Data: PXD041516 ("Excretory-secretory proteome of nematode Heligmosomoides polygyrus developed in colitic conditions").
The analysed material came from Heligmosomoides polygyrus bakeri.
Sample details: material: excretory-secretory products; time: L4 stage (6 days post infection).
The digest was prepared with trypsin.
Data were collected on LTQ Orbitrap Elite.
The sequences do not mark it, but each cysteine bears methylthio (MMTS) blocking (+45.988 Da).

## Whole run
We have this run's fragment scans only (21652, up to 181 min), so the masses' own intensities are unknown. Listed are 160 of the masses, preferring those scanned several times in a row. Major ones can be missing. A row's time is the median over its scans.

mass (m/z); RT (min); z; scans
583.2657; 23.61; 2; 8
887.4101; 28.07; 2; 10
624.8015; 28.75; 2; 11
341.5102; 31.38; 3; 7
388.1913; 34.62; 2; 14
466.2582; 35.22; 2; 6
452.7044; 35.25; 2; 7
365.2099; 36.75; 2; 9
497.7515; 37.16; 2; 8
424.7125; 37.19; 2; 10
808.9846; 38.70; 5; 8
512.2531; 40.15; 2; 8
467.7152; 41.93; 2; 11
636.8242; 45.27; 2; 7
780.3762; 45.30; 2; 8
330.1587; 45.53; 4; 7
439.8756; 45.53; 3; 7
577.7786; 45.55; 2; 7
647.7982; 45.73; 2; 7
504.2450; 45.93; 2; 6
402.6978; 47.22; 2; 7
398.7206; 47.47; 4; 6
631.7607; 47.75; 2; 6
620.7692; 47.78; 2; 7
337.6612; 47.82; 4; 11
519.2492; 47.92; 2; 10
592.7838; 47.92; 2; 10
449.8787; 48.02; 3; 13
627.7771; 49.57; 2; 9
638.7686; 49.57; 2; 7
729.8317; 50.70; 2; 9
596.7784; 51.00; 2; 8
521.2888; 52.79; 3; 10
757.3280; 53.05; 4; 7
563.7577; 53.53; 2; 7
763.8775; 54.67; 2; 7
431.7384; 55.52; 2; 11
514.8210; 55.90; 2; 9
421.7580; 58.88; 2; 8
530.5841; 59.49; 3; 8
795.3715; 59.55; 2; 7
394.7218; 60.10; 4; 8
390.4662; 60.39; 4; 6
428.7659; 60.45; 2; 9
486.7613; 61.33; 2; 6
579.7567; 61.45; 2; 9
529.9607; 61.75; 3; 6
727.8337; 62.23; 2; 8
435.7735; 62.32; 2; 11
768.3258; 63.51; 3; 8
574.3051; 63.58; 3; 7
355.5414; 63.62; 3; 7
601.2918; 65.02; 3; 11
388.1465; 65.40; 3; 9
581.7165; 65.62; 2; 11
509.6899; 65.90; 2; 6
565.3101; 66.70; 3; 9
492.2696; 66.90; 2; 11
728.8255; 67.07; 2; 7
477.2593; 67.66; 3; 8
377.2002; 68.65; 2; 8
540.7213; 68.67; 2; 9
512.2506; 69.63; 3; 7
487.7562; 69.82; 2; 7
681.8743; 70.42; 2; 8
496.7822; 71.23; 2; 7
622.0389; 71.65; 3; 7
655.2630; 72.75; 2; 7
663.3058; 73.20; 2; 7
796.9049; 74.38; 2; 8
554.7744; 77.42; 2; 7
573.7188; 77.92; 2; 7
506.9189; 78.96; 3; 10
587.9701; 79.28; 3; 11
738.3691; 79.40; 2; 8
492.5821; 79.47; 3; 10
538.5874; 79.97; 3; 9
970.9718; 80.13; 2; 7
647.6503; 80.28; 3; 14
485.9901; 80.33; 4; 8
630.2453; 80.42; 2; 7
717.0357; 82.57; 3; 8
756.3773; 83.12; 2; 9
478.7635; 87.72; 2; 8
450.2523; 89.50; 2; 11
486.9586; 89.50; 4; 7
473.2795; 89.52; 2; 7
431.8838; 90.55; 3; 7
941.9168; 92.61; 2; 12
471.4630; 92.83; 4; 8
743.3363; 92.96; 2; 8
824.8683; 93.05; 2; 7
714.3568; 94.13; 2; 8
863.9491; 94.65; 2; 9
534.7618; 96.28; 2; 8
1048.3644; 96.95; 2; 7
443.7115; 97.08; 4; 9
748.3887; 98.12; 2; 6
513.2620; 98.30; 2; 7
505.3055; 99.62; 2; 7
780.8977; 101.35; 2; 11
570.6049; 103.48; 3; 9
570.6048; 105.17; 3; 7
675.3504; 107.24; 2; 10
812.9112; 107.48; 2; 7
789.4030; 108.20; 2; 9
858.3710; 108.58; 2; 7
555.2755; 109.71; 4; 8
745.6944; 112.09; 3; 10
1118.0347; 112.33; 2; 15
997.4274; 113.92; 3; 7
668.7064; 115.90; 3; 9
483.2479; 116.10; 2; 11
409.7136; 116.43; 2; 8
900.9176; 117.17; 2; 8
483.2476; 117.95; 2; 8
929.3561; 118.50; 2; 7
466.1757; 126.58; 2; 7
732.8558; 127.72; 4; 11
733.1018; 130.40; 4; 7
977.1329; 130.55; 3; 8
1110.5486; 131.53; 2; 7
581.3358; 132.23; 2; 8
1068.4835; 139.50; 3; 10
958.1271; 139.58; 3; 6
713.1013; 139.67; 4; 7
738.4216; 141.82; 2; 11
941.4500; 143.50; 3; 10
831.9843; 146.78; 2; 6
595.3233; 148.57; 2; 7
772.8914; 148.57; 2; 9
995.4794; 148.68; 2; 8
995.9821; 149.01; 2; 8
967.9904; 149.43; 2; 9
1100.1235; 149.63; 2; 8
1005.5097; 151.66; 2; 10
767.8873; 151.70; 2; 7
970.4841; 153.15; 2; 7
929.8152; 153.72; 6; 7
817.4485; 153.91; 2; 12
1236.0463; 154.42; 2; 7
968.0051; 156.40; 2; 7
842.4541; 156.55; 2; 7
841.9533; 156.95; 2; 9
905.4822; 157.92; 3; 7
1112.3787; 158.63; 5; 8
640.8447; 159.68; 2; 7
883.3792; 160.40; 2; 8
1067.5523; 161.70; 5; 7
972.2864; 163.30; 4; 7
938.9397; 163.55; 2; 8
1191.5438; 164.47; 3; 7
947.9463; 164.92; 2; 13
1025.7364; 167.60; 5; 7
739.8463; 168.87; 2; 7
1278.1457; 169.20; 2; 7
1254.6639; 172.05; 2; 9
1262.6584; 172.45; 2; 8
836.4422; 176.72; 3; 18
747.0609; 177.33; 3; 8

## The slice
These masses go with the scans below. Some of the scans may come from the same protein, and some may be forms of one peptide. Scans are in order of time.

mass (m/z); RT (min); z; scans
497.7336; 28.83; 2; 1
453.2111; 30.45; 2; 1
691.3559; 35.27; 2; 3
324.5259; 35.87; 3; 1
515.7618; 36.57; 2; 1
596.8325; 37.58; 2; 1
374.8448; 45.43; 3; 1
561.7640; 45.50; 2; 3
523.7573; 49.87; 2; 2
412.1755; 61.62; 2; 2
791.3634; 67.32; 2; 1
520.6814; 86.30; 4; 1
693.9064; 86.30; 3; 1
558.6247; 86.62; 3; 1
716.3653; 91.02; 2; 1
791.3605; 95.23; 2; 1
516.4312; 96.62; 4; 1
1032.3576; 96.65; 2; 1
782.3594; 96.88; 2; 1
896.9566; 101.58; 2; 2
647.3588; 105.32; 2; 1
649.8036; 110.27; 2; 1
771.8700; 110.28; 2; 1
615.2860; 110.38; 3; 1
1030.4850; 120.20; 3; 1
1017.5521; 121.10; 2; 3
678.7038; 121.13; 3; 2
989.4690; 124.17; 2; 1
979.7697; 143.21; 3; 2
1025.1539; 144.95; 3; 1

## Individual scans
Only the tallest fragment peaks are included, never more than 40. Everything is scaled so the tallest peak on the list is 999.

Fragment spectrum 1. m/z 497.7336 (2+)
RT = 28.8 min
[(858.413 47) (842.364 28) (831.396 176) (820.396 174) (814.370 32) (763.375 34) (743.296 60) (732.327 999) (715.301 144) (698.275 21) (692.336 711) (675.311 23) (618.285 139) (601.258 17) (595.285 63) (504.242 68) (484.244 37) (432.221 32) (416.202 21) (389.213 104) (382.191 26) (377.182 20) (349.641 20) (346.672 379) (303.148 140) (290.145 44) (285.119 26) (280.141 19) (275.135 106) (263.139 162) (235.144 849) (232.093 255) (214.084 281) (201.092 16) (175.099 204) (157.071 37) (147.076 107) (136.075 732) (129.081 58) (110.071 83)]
Rank 1: YVNNDVDR, high, 99%
Assignments: immonium Y = 136.075; a2 = 235.144; b2 = 263.139; y2 = 290.145; b3 = 377.182; y3 = 389.213; y7++ = 416.202; y4 = 504.242; y5-NH3 = 601.258; y5 = 618.285; y6-NH3 = 715.301; y6 = 732.327; y7-NH3 = 814.370; y7 = 831.396

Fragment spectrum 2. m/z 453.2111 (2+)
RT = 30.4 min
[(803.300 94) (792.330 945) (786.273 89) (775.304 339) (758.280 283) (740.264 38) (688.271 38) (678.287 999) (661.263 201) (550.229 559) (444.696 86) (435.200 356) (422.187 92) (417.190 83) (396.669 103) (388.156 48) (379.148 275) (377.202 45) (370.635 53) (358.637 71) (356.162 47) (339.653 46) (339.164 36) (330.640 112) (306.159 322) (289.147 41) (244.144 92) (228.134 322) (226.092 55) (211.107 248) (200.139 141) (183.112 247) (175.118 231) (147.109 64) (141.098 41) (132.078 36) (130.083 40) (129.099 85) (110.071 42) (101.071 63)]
Rank 1: LNQDEMR, high, 99%
Assignments: immonium Q = 101.071; y1 = 175.118; a2 = 200.139; b2-NH3 = 211.107; b2 = 228.134; y2 = 306.159; y5-H2O++ = 330.640; b3-NH3 = 339.164; y6-NH3++ = 388.156; y6++ = 396.669; y3-H2O = 417.190; y3 = 435.200; precursor-NH3++ = 444.696; y4 = 550.229; y5-NH3 = 661.263; y5 = 678.287; y6-NH3 = 775.304; y6 = 792.330

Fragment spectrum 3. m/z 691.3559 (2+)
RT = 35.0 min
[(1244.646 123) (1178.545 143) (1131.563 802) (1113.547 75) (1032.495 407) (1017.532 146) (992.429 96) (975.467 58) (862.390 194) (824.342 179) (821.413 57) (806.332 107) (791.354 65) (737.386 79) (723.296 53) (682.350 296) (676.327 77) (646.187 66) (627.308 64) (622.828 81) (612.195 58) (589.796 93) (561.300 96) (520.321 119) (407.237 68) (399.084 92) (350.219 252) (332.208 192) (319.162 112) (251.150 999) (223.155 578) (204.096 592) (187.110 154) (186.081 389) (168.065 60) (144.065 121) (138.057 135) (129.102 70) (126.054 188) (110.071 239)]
Rank 1: HLVGIADDNKDGK, high, 99%
Assignments: immonium H = 110.071; y1-H2O = 129.102; y2-NH3 = 187.110; a2 = 223.155; b2 = 251.150; y3 = 319.162; b3-H2O = 332.208; b3 = 350.219; b4 = 407.237; b5 = 520.321; y5 = 561.300; b11++ = 589.796; y12++ = 622.828; y6 = 676.327; precursor-H2O++ = 682.350; y7 = 791.354; b8 = 821.413; y8 = 862.390; y9 = 975.467; y10 = 1032.495; y11-H2O = 1113.547; y11 = 1131.563; y12 = 1244.646

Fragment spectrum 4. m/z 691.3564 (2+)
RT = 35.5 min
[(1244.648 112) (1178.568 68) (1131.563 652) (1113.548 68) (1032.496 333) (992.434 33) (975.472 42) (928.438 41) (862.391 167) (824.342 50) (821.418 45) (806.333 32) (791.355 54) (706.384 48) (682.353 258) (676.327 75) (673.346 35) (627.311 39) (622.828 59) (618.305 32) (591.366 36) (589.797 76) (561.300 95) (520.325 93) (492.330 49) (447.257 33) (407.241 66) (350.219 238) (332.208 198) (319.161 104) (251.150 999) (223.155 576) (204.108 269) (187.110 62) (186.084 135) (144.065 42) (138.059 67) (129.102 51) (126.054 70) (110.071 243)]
The same precursor as scan 3 and at about the same time. Recurring here: that scan's y6, y7, y8, y9, y10, y11, y12 and y12++.
Rank 1: HLVGIADDNKDGK, high, 99%
Assignments: immonium H = 110.071; y1-H2O = 129.102; y2-NH3 = 187.110; a2 = 223.155; b2 = 251.150; y3 = 319.161; b3-H2O = 332.208; b3 = 350.219; b4 = 407.241; y4 = 447.257; a5 = 492.330; b5 = 520.325; y5 = 561.300; b11++ = 589.797; b6 = 591.366; b12++ = 618.305; y12++ = 622.828; y6 = 676.327; precursor-H2O++ = 682.353; b7 = 706.384; y7 = 791.355; b8 = 821.418; y8 = 862.391; y9 = 975.472; y10 = 1032.496; y11-H2O = 1113.548; y11 = 1131.563; y12 = 1244.648

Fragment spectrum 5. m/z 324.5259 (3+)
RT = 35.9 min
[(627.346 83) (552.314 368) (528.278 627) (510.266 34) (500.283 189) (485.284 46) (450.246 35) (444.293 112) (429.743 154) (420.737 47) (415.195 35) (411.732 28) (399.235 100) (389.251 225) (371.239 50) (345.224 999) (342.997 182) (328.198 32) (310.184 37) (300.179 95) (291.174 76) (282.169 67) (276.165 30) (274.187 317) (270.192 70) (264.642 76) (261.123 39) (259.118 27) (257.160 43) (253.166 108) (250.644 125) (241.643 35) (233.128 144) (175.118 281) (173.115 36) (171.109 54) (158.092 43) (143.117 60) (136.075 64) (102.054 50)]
Rank 1: LREEVAVR, high, 99%
Assignments: immonium E = 102.054; y1-NH3 = 158.092; y3++ = 173.115; y1 = 175.118; b2-NH3 = 253.166; y2-NH3 = 257.160; b4++ = 264.642; b2 = 270.192; y2 = 274.187; y3-NH3 = 328.198; y3 = 345.224; a3 = 371.239; b3 = 399.235; internal REE = 415.195; y7-H2O++ = 420.737; y7++ = 429.743; y4 = 444.293; a4 = 500.283; b4-H2O = 510.266; b4 = 528.278; b5 = 627.346

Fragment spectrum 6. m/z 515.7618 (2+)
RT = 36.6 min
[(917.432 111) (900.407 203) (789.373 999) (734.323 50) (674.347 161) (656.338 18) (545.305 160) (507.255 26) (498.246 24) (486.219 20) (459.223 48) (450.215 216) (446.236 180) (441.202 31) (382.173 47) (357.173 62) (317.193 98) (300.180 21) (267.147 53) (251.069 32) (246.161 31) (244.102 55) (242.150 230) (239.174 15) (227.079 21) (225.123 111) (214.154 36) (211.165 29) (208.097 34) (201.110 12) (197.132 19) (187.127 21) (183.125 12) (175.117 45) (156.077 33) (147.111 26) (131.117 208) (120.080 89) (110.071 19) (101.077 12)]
Rank 1: LQDEVEAAR, high, 99%
Assignments: y1 = 175.117; a2 = 214.154; b2-NH3 = 225.123; b2 = 242.150; y3 = 317.193; b3 = 357.173; y4 = 446.236; y8-H2O++ = 450.215; y8++ = 459.223; b4 = 486.219; y5 = 545.305; y6-H2O = 656.338; y6 = 674.347; y7 = 789.373; y8-NH3 = 900.407; y8 = 917.432

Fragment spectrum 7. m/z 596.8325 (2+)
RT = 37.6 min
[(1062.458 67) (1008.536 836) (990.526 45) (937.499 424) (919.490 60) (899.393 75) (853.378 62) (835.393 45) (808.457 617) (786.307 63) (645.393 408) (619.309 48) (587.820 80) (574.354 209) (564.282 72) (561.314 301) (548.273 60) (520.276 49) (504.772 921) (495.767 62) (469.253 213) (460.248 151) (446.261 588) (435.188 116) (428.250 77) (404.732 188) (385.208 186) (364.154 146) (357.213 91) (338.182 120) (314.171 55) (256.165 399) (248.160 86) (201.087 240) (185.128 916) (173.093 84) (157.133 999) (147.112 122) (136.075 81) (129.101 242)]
Rank 1: ALAEYAKPTTK, high, 99%
Assignments: y1-H2O = 129.101; immonium Y = 136.075; y1 = 147.112; a2 = 157.133; internal AE-CO = 173.093; b2 = 185.128; internal AE = 201.087; y2 = 248.160; b3 = 256.165; internal LAE = 314.171; a4 = 357.213; b4 = 385.208; y7++ = 404.732; y4-H2O = 428.250; internal AEYA = 435.188; y4 = 446.261; y8-H2O++ = 460.248; y8++ = 469.253; y9-H2O++ = 495.767; y9++ = 504.772; a5 = 520.276; b5 = 548.273; y10++ = 561.314; y5 = 574.354; b6 = 619.309; y6 = 645.393; y7 = 808.457; y8-H2O = 919.490; y8 = 937.499; y9-H2O = 990.526; y9 = 1008.536

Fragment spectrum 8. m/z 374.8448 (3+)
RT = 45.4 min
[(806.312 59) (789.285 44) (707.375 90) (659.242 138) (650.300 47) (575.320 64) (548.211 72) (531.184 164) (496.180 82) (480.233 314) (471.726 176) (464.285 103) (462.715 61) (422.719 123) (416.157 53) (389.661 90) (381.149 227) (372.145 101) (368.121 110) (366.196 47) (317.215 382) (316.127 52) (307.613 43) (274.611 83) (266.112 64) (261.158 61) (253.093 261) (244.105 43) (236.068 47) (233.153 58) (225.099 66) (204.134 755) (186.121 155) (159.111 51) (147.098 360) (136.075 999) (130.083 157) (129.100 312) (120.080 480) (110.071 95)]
Rank 1: YDHDQFLGK, high, 99%
Assignments: immonium H = 110.071; immonium F = 120.080; immonium Y = 136.075; y3++ = 159.111; y2 = 204.134; internal DH-CO = 225.099; internal DH = 253.093; internal FL = 261.158; y3 = 317.215; internal DHD = 368.121; internal HDQ = 381.149; b3 = 416.157; y7++ = 422.719; y4 = 464.285; y8-NH3++ = 471.726; y8++ = 480.233; internal DHDQ = 496.180; b4 = 531.184; y5-NH3 = 575.320; b5 = 659.242; y6 = 707.375; b6-NH3 = 789.285; b6 = 806.312

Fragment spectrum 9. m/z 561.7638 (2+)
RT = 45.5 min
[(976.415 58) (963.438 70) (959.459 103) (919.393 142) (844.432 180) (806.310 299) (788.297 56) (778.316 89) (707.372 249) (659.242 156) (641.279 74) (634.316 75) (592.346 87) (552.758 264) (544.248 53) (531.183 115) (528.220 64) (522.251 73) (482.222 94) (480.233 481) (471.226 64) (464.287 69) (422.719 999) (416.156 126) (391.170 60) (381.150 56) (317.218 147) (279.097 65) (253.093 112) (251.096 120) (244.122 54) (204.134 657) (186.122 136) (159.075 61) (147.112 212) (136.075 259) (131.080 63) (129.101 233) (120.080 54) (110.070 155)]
Same neutral mass as scan 8, in a different charge state and at about the same time. The peaks in common include that scan's b5, b6, y2, y3, y4, y6, y7++ and y8++.
Rank 1: YDHDQFLGK, high, 99%
Assignments: immonium H = 110.070; immonium F = 120.080; y1-H2O = 129.101; immonium Y = 136.075; y1 = 147.112; y2-H2O = 186.122; y2 = 204.134; internal DH = 253.093; b2 = 279.097; y3 = 317.218; internal HDQ = 381.150; b3 = 416.156; y7++ = 422.719; y4 = 464.287; y8-H2O++ = 471.226; y8++ = 480.233; internal HDQF = 528.220; b4 = 531.183; precursor-H2O++ = 552.758; y5 = 592.346; b5 = 659.242; y6 = 707.372; a6 = 778.316; b6-H2O = 788.297; b6 = 806.310; y7 = 844.432; b7 = 919.393; y8 = 959.459; b8 = 976.415

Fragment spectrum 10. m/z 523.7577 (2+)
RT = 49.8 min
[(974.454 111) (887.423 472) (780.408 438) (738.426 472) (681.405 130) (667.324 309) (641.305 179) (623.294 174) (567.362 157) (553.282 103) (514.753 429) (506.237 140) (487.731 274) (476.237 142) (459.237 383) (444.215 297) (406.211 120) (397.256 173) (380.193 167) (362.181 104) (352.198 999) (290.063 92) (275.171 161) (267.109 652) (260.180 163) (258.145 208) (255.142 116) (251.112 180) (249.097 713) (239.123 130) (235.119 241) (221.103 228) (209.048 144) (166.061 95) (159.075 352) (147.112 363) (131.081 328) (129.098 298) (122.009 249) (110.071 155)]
Rank 1: EHINFMQK, high, 99%
Assignments: immonium H = 110.071; y1 = 147.112; b2-H2O = 249.097; y2-NH3 = 258.145; b2 = 267.109; y2 = 275.171; a3 = 352.198; b3-H2O = 362.181; b3 = 380.193; y3 = 406.211; y7++ = 459.237; precursor-H2O++ = 514.753; y4 = 553.282; b5-H2O = 623.294; b5 = 641.305; y5 = 667.324; y6 = 780.408

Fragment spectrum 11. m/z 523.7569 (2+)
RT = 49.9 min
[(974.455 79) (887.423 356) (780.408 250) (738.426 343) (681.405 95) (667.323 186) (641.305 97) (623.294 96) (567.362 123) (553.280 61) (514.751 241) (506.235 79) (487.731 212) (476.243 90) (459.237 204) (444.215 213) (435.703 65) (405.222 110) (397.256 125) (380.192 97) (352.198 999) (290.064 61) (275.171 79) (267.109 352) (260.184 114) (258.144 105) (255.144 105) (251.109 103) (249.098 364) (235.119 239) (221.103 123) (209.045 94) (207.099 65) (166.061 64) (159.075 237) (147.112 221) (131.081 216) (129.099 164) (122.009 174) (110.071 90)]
The same precursor as scan 10 and at about the same time. The peaks in common include scan 10's b3, b5, y1, y2, y4, y5, y6 and y7++.
Rank 1: EHINFMQK, high, 99%
Assignments: immonium H = 110.071; y1 = 147.112; b2-H2O = 249.098; y2-NH3 = 258.144; b2 = 267.109; y2 = 275.171; a3 = 352.198; b3 = 380.192; y7++ = 459.237; precursor-H2O++ = 514.751; y4 = 553.280; b5-H2O = 623.294; b5 = 641.305; y5 = 667.323; y6 = 780.408

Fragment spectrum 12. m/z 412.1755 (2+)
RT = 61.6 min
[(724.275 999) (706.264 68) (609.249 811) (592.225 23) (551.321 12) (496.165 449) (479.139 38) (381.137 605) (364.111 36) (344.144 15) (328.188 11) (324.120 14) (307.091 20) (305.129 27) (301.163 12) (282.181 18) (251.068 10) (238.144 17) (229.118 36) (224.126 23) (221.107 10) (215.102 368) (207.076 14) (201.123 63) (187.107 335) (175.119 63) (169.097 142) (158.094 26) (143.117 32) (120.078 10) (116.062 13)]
Rank 1: VDLDGCR, medium, 75%
Assignments: y1-NH3 = 158.094; y1 = 175.119; a2 = 187.107; internal DL-CO = 201.123; b2 = 215.102; internal DL = 229.118; y5++ = 305.129; y2-NH3 = 307.091; b3 = 328.188; internal DLD = 344.144; y3-NH3 = 364.111; y3 = 381.137; y4-NH3 = 479.139; y4 = 496.165; y5-NH3 = 592.225; y5 = 609.249; y6-H2O = 706.264; y6 = 724.275

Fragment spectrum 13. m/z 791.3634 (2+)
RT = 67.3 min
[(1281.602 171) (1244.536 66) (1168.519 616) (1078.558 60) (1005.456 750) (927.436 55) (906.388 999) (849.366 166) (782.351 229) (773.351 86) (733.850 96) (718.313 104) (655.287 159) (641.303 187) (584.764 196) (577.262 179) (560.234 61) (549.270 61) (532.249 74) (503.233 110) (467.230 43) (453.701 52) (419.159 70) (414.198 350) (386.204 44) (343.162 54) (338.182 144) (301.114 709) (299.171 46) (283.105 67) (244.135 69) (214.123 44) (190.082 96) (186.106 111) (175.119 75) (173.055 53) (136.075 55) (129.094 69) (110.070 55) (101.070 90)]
Rank 1: DGQLYVGGHGMEYR, fairly high, 90%
Assignments: immonium Q = 101.070; immonium H = 110.070; immonium Y = 136.075; b2 = 173.055; y1 = 175.119; b3-H2O = 283.105; internal GQL = 299.171; b3 = 301.114; y2 = 338.182; a4 = 386.204; b4 = 414.198; y8++ = 453.701; y9++ = 503.233; a5 = 549.270; b5-NH3 = 560.234; b5 = 577.262; y10++ = 584.764; y11++ = 641.303; y5 = 655.287; y13++ = 733.850; b8-NH3 = 773.351; precursor-H2O++ = 782.351; y7 = 849.366; y8 = 906.388; b9 = 927.436; y9 = 1005.456; y10 = 1168.519; b12 = 1244.536; y11 = 1281.602

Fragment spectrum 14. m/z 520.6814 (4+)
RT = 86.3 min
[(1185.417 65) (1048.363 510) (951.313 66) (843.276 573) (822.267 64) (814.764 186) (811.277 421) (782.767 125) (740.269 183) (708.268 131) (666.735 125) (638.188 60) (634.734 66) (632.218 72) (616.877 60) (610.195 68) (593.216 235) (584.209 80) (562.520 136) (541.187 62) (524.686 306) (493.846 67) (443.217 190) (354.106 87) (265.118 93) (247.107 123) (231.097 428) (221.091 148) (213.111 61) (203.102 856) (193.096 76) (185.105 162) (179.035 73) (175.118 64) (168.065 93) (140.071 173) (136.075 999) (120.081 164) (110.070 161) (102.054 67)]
Rank 1: TEYGCFM[Oxidation]HPEDCDHMR at M+1, high, 99%
Assignments: immonium E = 102.054; immonium H = 110.070; immonium F = 120.081; immonium Y = 136.075; y1 = 175.118; internal YG-CO = 193.096; a2 = 203.102; internal YG = 221.091; b2 = 231.097; y3 = 443.217; y11+++ = 493.846; y8++ = 524.686; y13+++ = 562.520; y9-H2O++ = 584.209; y9++ = 593.216; y14+++ = 616.877; y10-CH4SO++ = 634.734; y10++ = 666.735; y11-CH4SO++ = 708.268; y11++ = 740.269; y12-CH4SO++ = 782.767; y13-CH4SO++ = 811.277; y12++ = 814.764; y6 = 822.267; y13++ = 843.276; y7 = 951.313; y8 = 1048.363; y9 = 1185.417

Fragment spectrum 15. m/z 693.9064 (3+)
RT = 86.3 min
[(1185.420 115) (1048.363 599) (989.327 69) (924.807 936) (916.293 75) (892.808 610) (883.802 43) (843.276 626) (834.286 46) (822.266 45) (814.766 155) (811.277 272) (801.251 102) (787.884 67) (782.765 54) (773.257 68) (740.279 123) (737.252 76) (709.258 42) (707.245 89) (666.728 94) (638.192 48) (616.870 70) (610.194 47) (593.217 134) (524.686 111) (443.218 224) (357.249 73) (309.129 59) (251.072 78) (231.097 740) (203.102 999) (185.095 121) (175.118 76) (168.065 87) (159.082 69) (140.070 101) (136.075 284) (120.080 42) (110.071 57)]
Rank 1: TEYGCFM[Oxidation]HPEDCDHMR at M+1, high, 99%
Assignments: immonium H = 110.071; immonium F = 120.080; immonium Y = 136.075; y1 = 175.118; a2 = 203.102; b2 = 231.097; y3 = 443.218; y8++ = 524.686; y9++ = 593.217; y14+++ = 616.870; y10++ = 666.728; y5 = 707.245; y12-CH4SO++ = 782.765; y13-CH4SO++ = 811.277; y12++ = 814.766; y6 = 822.266; y13++ = 843.276; y14-CH4SO++ = 892.808; y14-NH3++ = 916.293; y14++ = 924.807; y15++ = 989.327; y8 = 1048.363; y9 = 1185.420

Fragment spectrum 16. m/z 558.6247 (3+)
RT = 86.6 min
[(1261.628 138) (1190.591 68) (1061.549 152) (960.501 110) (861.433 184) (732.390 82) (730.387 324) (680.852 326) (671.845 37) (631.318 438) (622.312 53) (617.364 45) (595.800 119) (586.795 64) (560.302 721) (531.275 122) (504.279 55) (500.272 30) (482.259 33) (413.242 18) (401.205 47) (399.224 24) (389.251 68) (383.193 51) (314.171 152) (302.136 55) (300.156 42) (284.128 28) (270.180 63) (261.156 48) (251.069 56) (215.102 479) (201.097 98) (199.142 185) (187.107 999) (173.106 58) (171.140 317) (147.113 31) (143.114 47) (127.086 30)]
Rank 1: DVVVAETVEDIDKNK, high, 99%
Assignments: y1 = 147.113; a2 = 187.107; b2 = 215.102; y2 = 261.156; internal VVA = 270.180; internal VAE = 300.156; internal AET = 302.136; b3 = 314.171; y3 = 389.251; internal VVAE = 399.224; internal VAET = 401.205; b4 = 413.242; y4 = 504.279; y9++ = 531.275; y10-H2O++ = 586.795; y10++ = 595.800; y5 = 617.364; y11-H2O++ = 622.312; y11++ = 631.318; y12-H2O++ = 671.845; y12++ = 680.852; y13++ = 730.387; y6 = 732.390; y7 = 861.433; y8 = 960.501; y9 = 1061.549; y10 = 1190.591; y11 = 1261.628

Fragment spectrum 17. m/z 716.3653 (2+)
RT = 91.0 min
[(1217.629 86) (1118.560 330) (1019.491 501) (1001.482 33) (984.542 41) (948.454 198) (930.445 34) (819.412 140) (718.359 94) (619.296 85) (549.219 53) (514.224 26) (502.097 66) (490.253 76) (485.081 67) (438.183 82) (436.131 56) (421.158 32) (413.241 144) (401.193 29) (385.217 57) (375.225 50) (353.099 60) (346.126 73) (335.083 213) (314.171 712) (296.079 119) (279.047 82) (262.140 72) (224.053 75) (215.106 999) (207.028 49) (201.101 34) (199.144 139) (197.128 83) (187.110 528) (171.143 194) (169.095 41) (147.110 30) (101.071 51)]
Against scan 16, this peptide measures about 242.14 Da lighter. Shared peaks include scan 16's b2, b3 and b4. Shifted by that mass: scan 16's y4 to 262.140 (y2 here), y5 to 375.225 (y3 here), y6 to 490.253 (y4 here), y7 to 619.296 (y5 here), y8 to 718.359 (y6 here).
Rank 1: DVVVAETVEDIDK, high, 99%
Assignments: a2 = 187.110; internal VV = 199.144; b2 = 215.106; y2 = 262.140; b3 = 314.171; y3 = 375.225; b4 = 413.241; y4 = 490.253; y5 = 619.296; y6 = 718.359; y7 = 819.412; y8-H2O = 930.445; y8 = 948.454; y9-H2O = 1001.482; y9 = 1019.491; y10 = 1118.560; y11 = 1217.629

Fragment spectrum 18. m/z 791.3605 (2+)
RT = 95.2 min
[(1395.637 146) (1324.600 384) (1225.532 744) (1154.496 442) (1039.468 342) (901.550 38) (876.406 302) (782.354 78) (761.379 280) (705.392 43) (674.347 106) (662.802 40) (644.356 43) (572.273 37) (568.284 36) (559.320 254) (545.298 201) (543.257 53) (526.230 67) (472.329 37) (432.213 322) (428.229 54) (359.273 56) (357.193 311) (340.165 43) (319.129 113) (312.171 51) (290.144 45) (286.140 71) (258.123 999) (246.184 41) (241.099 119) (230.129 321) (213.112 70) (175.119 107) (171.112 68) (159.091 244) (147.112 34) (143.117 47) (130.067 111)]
Rank 1: WAVADYDSN[Deamidated]GVLDR, high, 99%
Assignments: internal AV-CO = 143.117; immonium W = 159.091; internal AV = 171.112; y1 = 175.119; a2 = 230.129; b2 = 258.123; internal VAD = 286.140; y2 = 290.144; b3 = 357.193; b4 = 428.229; b5 = 543.257; y5 = 559.320; y12++ = 662.802; y6 = 674.347; y7 = 761.379; precursor-H2O++ = 782.354; y8 = 876.406; y9 = 1039.468; y10 = 1154.496; y11 = 1225.532; y12 = 1324.600; y13 = 1395.637

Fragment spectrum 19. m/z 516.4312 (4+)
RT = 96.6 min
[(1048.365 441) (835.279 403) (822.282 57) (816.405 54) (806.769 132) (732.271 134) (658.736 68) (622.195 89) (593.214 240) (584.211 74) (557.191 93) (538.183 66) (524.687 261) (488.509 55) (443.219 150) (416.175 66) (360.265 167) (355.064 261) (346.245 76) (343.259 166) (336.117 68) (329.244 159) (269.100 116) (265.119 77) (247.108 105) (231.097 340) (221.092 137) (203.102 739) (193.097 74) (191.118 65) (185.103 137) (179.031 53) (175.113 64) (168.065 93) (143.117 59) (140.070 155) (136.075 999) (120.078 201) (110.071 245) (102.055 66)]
Rank 1: TEYGCFMHPEDCDHMR, high, 99%
Assignments: immonium E = 102.055; immonium H = 110.071; immonium F = 120.078; immonium Y = 136.075; internal YG-CO = 193.097; a2 = 203.102; internal YG = 221.092; b2 = 231.097; internal FMH = 416.175; y3 = 443.219; y8++ = 524.687; y12+++ = 538.183; y13+++ = 557.191; y9-H2O++ = 584.211; y9++ = 593.214; y10++ = 658.736; y11++ = 732.271; y12++ = 806.769; y13++ = 835.279; y8 = 1048.365

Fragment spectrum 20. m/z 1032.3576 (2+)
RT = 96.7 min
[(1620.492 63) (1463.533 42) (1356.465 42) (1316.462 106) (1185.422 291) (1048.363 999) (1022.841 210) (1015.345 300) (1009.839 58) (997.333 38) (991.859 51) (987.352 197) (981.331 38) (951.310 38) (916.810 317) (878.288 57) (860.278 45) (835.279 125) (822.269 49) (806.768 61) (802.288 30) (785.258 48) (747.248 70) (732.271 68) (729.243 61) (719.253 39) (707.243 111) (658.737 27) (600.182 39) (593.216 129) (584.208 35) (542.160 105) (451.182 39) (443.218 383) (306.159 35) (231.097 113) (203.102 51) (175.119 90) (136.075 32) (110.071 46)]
Rank 1: TEYGCFMHPEDCDHMR at M+1, high, 99%
Assignments: immonium H = 110.071; immonium Y = 136.075; y1 = 175.119; a2 = 203.102; b2 = 231.097; y2 = 306.159; y3 = 443.218; b4 = 451.182; y9-H2O++ = 584.208; y9++ = 593.216; b5 = 600.182; y10++ = 658.737; y5 = 707.243; a6 = 719.253; b6-H2O = 729.243; y11++ = 732.271; b6 = 747.248; y12++ = 806.768; y6 = 822.269; y13++ = 835.279; b7-H2O = 860.278; b7 = 878.288; y14++ = 916.810; y7 = 951.310; y15++ = 981.331; a8 = 987.352; b8-H2O = 997.333; b8 = 1015.345; precursor-H2O++ = 1022.841; y8 = 1048.363; y9 = 1185.422; y10 = 1316.462; b11 = 1356.465; y11 = 1463.533; b13 = 1620.492

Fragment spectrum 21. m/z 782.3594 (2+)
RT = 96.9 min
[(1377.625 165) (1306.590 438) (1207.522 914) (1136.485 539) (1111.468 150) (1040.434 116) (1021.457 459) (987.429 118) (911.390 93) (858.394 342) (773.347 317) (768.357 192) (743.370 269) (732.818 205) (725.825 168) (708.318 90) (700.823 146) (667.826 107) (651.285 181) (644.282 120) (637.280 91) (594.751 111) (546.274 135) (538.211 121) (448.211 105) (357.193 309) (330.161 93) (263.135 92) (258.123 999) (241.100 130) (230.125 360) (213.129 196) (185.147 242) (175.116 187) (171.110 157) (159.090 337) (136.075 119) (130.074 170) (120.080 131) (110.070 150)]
Against scan 18, this peptide measures about 18.00 Da lighter. Recurring here: that scan's b2 and b3. Moved by the same mass: scan 18's y7 to 743.370, y8 to 858.394, y9 to 1021.457, y10 to 1136.485, y11 to 1207.522.
Rank 1: WAVADYDSN[Ammonia-loss]GVLDR, medium, 70%
Assignments: immonium Y = 136.075; immonium W = 159.090; b2 = 258.123; b3 = 357.193; y7 = 743.370; precursor-H2O++ = 773.347; y8 = 858.394; y9 = 1021.457; y10 = 1136.485; y11 = 1207.522; y12 = 1306.590; y13 = 1377.625

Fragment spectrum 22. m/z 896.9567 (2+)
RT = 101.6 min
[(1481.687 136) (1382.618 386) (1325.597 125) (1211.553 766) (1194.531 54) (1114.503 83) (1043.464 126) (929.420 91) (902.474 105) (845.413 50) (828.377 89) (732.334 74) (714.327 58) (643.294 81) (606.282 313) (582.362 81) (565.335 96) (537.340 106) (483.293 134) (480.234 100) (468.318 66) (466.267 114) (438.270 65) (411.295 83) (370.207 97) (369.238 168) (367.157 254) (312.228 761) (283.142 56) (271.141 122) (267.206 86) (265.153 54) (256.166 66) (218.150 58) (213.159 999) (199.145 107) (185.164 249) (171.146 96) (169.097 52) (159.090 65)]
Rank 1: VLVVGNPANTNAYICAK, high, 99%
Assignments: internal PA = 169.097; a2 = 185.164; internal VV = 199.145; b2 = 213.159; y2 = 218.150; internal VVG = 256.166; internal VGN = 271.141; internal NPA = 283.142; b3 = 312.228; internal VVGN = 370.207; b4 = 411.295; b5 = 468.318; y4 = 480.234; b6-NH3 = 565.335; b6 = 582.362; y11++ = 606.282; y5 = 643.294; y6 = 714.327; y14-H2O++ = 732.334; y7 = 828.377; y8 = 929.420; y9 = 1043.464; y10 = 1114.503; y11-NH3 = 1194.531; y11 = 1211.553; y12 = 1325.597; y13 = 1382.618; y14 = 1481.687

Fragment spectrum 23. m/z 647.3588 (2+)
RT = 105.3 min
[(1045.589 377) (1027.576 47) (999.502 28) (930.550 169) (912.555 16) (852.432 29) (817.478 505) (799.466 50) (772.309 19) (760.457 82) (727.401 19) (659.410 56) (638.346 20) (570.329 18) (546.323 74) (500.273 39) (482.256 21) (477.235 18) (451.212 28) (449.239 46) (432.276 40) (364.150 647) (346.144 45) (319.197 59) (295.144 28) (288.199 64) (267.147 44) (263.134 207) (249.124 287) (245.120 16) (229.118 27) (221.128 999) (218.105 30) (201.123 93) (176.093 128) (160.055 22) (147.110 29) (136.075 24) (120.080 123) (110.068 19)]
Rank 1: TFDLGTLNLATK, low, 50%; else TFDIGTINLATK, low, 50%
Leucine and isoleucine cannot be told apart here.
Assignments, assuming the first: immonium F = 120.080; y1 = 147.110; internal DL-CO = 201.123; a2 = 221.128; internal DL = 229.118; b2 = 249.124; y3 = 319.197; b3-H2O = 346.144; b3 = 364.150; y4 = 432.276; a4 = 449.239; b4 = 477.235; y5 = 546.323; precursor-H2O++ = 638.346; y6 = 659.410; y7 = 760.457; y8-H2O = 799.466; y8 = 817.478; y9-H2O = 912.555; y9 = 930.550; y10-H2O = 1027.576; y10 = 1045.589

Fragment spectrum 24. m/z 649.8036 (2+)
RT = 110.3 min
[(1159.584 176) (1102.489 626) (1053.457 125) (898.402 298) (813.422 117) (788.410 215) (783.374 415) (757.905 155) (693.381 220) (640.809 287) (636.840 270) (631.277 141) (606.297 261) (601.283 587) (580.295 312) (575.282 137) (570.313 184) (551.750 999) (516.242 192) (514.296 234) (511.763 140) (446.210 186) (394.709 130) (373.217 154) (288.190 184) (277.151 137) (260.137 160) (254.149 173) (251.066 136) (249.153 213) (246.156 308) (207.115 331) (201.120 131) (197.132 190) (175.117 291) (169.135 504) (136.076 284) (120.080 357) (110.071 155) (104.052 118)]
Rank 1: PVGFDHAEAEAR, fairly high, 90%
Assignments: immonium H = 110.071; immonium F = 120.080; a2 = 169.135; y1 = 175.117; b2 = 197.132; y2 = 246.156; b3 = 254.149; b5 = 516.242; y10++ = 551.750; y5 = 575.282; y11++ = 601.283; precursor-H2O++ = 640.809; y7 = 783.374; y8 = 898.402; b10 = 1053.457; y10 = 1102.489

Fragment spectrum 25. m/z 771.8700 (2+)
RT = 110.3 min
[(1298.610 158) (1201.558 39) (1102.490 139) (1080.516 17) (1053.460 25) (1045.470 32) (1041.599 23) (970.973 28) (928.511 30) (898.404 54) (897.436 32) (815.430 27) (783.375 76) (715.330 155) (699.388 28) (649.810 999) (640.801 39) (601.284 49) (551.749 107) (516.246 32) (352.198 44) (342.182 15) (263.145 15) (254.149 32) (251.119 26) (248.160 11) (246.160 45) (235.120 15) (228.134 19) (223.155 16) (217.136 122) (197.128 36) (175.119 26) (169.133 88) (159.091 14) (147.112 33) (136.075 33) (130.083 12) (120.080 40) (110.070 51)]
Relative to scan 24, this peptide measures about 244.13 Da heavier. Shared peaks include scan 24's y1, y7, y8, y10, y10++ and y11++.
Rank 1: IMPVGFDHAEAEAR, high, 99%
Assignments: immonium H = 110.070; immonium F = 120.080; internal PV-CO = 169.133; y1 = 175.119; internal PV = 197.128; a2 = 217.136; internal PVG = 254.149; b3 = 342.182; internal PVGFD = 516.246; y10++ = 551.749; y11++ = 601.284; y12-H2O++ = 640.801; y12++ = 649.810; y13++ = 715.330; y7 = 783.375; b8 = 897.436; y8 = 898.404; y9 = 1045.470; y10 = 1102.490; y11 = 1201.558; y12 = 1298.610

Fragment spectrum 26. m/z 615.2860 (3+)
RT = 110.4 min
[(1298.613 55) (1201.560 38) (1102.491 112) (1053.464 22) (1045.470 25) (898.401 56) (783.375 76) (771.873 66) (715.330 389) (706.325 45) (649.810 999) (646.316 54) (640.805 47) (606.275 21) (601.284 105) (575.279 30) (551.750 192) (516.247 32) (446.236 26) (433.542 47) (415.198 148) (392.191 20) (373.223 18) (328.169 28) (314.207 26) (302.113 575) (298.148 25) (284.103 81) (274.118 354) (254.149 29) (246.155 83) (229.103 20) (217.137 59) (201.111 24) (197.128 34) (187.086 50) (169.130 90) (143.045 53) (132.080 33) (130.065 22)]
Against scan 25, this peptide measures about 301.11 Da heavier. Shared peaks include scan 25's y9, y10, y10++, y11, y11++, y12, y12++ and y13++.
Rank 1: DWIMPVGFDHAEAEAR, high, 99%
Assignments: internal PV = 197.128; internal MP = 229.103; y2 = 246.155; internal PVG = 254.149; a2 = 274.118; b2-H2O = 284.103; b2 = 302.113; internal MPV = 328.169; y7++ = 392.191; b3 = 415.198; y4 = 446.236; internal PVGFD = 516.247; y10++ = 551.750; y5 = 575.279; y11++ = 601.284; y12-H2O++ = 640.805; y6 = 646.316; y12++ = 649.810; y13-H2O++ = 706.325; y13++ = 715.330; y14++ = 771.873; y7 = 783.375; y8 = 898.401; y9 = 1045.470; y10 = 1102.491; y11 = 1201.560; y12 = 1298.613

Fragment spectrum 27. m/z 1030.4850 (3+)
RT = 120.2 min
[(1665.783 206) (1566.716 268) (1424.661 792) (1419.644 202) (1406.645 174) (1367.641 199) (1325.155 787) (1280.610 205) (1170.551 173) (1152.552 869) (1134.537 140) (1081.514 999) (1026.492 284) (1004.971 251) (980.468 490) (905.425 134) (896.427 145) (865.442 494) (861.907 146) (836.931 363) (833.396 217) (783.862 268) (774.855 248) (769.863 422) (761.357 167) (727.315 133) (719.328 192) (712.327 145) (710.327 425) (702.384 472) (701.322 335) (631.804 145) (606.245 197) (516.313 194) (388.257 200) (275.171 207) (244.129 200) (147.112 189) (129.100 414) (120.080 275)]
Rank 1: LSM[Oxidation]EEIIAHYDTFVGSQATDYGEQLQK, high, 99%
Assignments: immonium F = 120.080; y1 = 147.112; internal VGS = 244.129; y2 = 275.171; y3 = 388.257; y4 = 516.313; b5 = 606.245; y11-H2O++ = 631.804; b6-H2O = 701.322; y6 = 702.384; b12++ = 710.327; b6 = 719.328; b13-H2O++ = 774.855; b13++ = 783.862; b14++ = 833.396; b15++ = 861.907; y7 = 865.442; b16++ = 905.425; y8 = 980.468; b18++ = 1004.971; y9 = 1081.514; y10-H2O = 1134.537; y10 = 1152.552; y11 = 1280.610; y12 = 1367.641; y13-H2O = 1406.645; b12 = 1419.644; y13 = 1424.661; b13 = 1566.716; b14 = 1665.783

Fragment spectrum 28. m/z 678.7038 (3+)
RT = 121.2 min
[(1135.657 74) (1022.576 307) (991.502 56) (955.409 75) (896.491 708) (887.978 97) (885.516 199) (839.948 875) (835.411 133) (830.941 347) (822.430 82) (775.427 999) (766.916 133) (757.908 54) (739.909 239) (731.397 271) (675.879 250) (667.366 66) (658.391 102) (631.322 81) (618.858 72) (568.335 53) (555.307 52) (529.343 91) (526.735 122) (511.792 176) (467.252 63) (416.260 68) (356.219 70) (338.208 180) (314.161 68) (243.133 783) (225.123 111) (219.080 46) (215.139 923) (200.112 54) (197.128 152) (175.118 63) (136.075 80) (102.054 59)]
Rank 1: ELLEAQNTIHNLEIQLR, high, 99%
Assignments: a1 = 102.054; y1 = 175.118; a2 = 215.139; b2-H2O = 225.123; b2 = 243.133; b3-H2O = 338.208; b3 = 356.219; y3 = 416.260; b4-H2O = 467.252; y8++ = 511.792; y4 = 529.343; y9++ = 568.335; y10++ = 618.858; y5 = 658.391; y11-NH3++ = 667.366; y11++ = 675.879; y12-NH3++ = 731.397; y12++ = 739.909; y13-NH3++ = 766.916; y13++ = 775.427; y14-H2O++ = 830.941; y14++ = 839.948; y7 = 885.516; y15-NH3++ = 887.978; y15++ = 896.491; y8 = 1022.576; y9 = 1135.657

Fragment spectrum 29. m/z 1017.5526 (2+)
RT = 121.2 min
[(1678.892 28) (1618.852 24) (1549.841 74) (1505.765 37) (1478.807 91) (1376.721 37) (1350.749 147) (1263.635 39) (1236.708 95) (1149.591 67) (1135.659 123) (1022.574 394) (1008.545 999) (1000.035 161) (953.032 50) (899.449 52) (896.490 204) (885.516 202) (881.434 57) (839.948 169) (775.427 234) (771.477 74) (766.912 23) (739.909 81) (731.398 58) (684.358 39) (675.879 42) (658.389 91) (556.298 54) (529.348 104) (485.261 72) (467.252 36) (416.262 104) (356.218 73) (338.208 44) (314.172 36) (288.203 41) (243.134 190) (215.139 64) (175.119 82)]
The same neutral mass as scan 28, at another charge and at about the same time. Shared peaks include scan 28's y7, y8, y9, y11++, y12++, y13++, y14++ and y15++.
Rank 1: ELLEAQNTIHNLEIQLR, high, 99%
Assignments: y1 = 175.119; a2 = 215.139; b2 = 243.134; y2 = 288.203; internal LEA = 314.172; b3-H2O = 338.208; b3 = 356.218; y3 = 416.262; b4-H2O = 467.252; b4 = 485.261; y4 = 529.348; b5 = 556.298; y5 = 658.389; y11++ = 675.879; b6 = 684.358; y12-NH3++ = 731.398; y12++ = 739.909; y13-NH3++ = 766.912; y6 = 771.477; y13++ = 775.427; y14++ = 839.948; b8-H2O = 881.434; y7 = 885.516; y15++ = 896.490; b8 = 899.449; y16++ = 953.032; precursor-H2O++ = 1008.545; y8 = 1022.574; y9 = 1135.659; b10 = 1149.591; y10 = 1236.708; b11 = 1263.635; y11 = 1350.749; b12 = 1376.721; y12 = 1478.807; b13 = 1505.765; y13 = 1549.841; b14 = 1618.852; y14 = 1678.892

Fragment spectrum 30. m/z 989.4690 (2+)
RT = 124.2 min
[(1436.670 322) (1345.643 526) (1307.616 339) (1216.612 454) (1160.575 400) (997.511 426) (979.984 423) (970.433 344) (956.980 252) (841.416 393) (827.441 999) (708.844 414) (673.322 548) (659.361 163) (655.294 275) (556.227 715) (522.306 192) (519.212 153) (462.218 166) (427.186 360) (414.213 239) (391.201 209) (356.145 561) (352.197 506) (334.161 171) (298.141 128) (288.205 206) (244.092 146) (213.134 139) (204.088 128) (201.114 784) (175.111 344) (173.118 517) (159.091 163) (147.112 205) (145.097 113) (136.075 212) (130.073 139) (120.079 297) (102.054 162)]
Rank 1: LAQ[Deamidated]DLEM[Oxidation]YGVNYFEIR, low, 55%; else LAQDLEM[Oxidation]YGVNYFEIR at M+1, very low, 30%
The extra dalton could be deamidation or an isotope peak.
Assignments, assuming the first: immonium E = 102.054; immonium F = 120.079; immonium Y = 136.075; y2 = 288.205; y6 = 841.416; y8 = 997.511; y9 = 1160.575; y10 = 1307.616; y11 = 1436.670

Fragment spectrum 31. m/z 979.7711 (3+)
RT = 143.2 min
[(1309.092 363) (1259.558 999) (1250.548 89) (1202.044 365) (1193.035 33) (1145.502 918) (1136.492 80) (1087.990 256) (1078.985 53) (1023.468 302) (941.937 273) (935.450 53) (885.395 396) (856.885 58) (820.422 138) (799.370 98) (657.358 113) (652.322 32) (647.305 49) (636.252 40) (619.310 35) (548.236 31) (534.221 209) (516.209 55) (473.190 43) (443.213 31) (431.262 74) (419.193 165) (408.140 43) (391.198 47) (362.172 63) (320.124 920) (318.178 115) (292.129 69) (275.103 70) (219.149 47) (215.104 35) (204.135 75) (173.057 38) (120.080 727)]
Rank 1: DGFVDIDEYIGDMYRPDDYPELNGK at M+1, high, 99%
Assignments: immonium F = 120.080; b2 = 173.057; y2 = 204.135; internal VD = 215.104; a3 = 292.129; y3 = 318.178; b3 = 320.124; internal FVD = 362.172; a4 = 391.198; internal DEY = 408.140; b4 = 419.193; y4 = 431.262; internal VDID = 443.213; internal DIDE = 473.190; b5-H2O = 516.209; b5 = 534.221; a6 = 619.310; b6 = 647.305; y11++ = 652.322; y6 = 657.358; y13++ = 799.370; y7 = 820.422; y14++ = 856.885; y15++ = 885.395; y8 = 935.450; y16++ = 941.937; y17++ = 1023.468; y18-H2O++ = 1078.985; y18++ = 1087.990; y19-H2O++ = 1136.492; y19++ = 1145.502; y20-H2O++ = 1193.035; y20++ = 1202.044; y21-H2O++ = 1250.548; y21++ = 1259.558; y22++ = 1309.092

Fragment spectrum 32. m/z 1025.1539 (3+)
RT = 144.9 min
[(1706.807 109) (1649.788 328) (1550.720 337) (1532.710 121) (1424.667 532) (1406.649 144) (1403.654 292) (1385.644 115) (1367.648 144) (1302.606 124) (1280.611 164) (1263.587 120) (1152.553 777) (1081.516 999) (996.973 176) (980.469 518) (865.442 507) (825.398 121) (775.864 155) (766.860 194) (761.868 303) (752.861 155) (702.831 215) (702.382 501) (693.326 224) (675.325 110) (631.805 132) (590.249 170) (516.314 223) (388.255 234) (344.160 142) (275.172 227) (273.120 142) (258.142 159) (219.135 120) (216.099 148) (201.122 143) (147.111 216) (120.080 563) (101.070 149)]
Compared with scan 27, this peptide measures about 15.99 Da lighter. Recurring here: scan 27's y6, y7, y8, y9, y10, y11, y12 and y13. Shifted by that mass, divided by the ion's charge: scan 27's b5 to 590.249, b12 to 1403.654, b13 to 1550.720, b13++ to 775.864, b14 to 1649.788.
Rank 1: LSMEEIIAHYDTFVGSQATDYGEQLQK, high, 99%
Assignments: immonium Q = 101.070; immonium F = 120.080; y1 = 147.111; b2 = 201.122; internal SQ = 216.099; y2-NH3 = 258.142; internal GSQ = 273.120; y2 = 275.172; internal GSQA = 344.160; y3 = 388.255; y4 = 516.314; b5 = 590.249; y11-H2O++ = 631.805; y12-H2O++ = 675.325; b12-H2O++ = 693.326; y6 = 702.382; b13-H2O++ = 766.860; b13++ = 775.864; b14++ = 825.398; y7 = 865.442; y8 = 980.469; b18++ = 996.973; y9 = 1081.516; y10 = 1152.553; y11-NH3 = 1263.587; y11 = 1280.611; b11 = 1302.606; y12 = 1367.648; b12-H2O = 1385.644; b12 = 1403.654; y13-H2O = 1406.649; y13 = 1424.667; b13-H2O = 1532.710; b13 = 1550.720; b14 = 1649.788; b15 = 1706.807

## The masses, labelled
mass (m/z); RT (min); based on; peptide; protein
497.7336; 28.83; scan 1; YVNNDVDR; Reticulocalbin-3 (A0A183FJM4)
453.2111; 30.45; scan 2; LNQDEMR; Reticulocalbin-3 (A0A183FJM4)
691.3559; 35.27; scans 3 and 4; HLVGIADDNKDGK; Reticulocalbin-3 (A0A183FJM4)
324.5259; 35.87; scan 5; LREEVAVR; Moesin/ezrin/radixin homolog 1 (A0A3P7YWN7)
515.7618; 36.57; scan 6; LQDEVEAAR; Moesin/ezrin/radixin homolog 1 (A0A3P7YWN7)
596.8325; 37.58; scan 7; ALAEYAKPTTK; Malate dehydrogenase (A0A3P8B629)
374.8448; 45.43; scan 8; YDHDQFLGK; Reticulocalbin-3 (A0A183FJM4)
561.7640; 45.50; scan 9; YDHDQFLGK; Reticulocalbin-3 (A0A183FJM4)
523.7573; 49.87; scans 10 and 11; EHINFMQK; Reticulocalbin-3 (A0A183FJM4)
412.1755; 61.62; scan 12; VDLDGCR (uncertain); -
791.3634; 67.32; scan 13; DGQLYVGGHGMEYR; apy-4
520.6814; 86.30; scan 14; TEYGCFM[Oxidation]HPEDCDHMR at M+1; Reticulocalbin-3 (A0A183FJM4)
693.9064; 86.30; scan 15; TEYGCFM[Oxidation]HPEDCDHMR at M+1; Reticulocalbin-3 (A0A183FJM4)
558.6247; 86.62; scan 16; DVVVAETVEDIDKNK; Reticulocalbin-3 (A0A183FJM4)
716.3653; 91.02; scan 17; DVVVAETVEDIDK; Reticulocalbin-3 (A0A183FJM4)
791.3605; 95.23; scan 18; WAVADYDSN[Deamidated]GVLDR; Reticulocalbin-3 (A0A183FJM4)
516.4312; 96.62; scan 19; TEYGCFMHPEDCDHMR; Reticulocalbin-3 (A0A183FJM4)
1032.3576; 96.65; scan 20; TEYGCFMHPEDCDHMR at M+1; Reticulocalbin-3 (A0A183FJM4)
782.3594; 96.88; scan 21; WAVADYDSN[Ammonia-loss]GVLDR (uncertain); Reticulocalbin-3 (A0A183FJM4), if the peptide is right
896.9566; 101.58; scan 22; VLVVGNPANTNAYICAK; Malate dehydrogenase (A0A3P8B629)
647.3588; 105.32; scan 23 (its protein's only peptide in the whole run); TFDLGTLNLATK (I or L uncertain); Transthyretin-like family protein (A0A3P7ZJD2) (rests on one peptide)
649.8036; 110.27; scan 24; PVGFDHAEAEAR; Reticulocalbin-3 (A0A183FJM4)
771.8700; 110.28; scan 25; IMPVGFDHAEAEAR; Reticulocalbin-3 (A0A183FJM4)
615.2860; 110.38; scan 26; DWIMPVGFDHAEAEAR; Reticulocalbin-3 (A0A183FJM4)
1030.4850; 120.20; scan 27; LSM[Oxidation]EEIIAHYDTFVGSQATDYGEQLQK; Reticulocalbin-3 (A0A183FJM4)
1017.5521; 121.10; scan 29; ELLEAQNTIHNLEIQLR; Moesin/ezrin/radixin homolog 1 (A0A3P7YWN7)
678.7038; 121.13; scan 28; ELLEAQNTIHNLEIQLR; Moesin/ezrin/radixin homolog 1 (A0A3P7YWN7)
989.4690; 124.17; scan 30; LAQ[Deamidated]DLEM[Oxidation]YGVNYFEIR (uncertain); Moesin/ezrin/radixin homolog 1 (A0A3P7YWN7)
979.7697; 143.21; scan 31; DGFVDIDEYIGDMYRPDDYPELNGK at M+1; Reticulocalbin-3 (A0A183FJM4)
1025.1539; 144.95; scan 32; LSMEEIIAHYDTFVGSQATDYGEQLQK; Reticulocalbin-3 (A0A183FJM4)

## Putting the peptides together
- Scans 1, 2, 3, 4, 8, 9, 10, 11, 14, 15, 16, 17, 18, 19, 20, 24, 25, 26, 27, 31 and 32: 14 peptides of Reticulocalbin-3 (HPBE_LOCUS7240, A0A183FJM4). These scans cover residues 24-32, 72-79, 81-88, 110-179 and 203-265 of its 271 residues. Scan 21 may belong here too.
- Scans 5, 6, 28, 29 and 30: 4 peptides of Moesin/ezrin/radixin homolog 1 (HPBE_LOCUS8514, A0A3P7YWN7). These scans cover residues 192-207, 355-371, 408-415 and 436-444 of its 605 residues.
- Scans 7 and 22: 2 peptides of Malate dehydrogenase (HPBE_LOCUS15304, A0A3P8B629). These scans cover residues 114-141 of its 233 residues.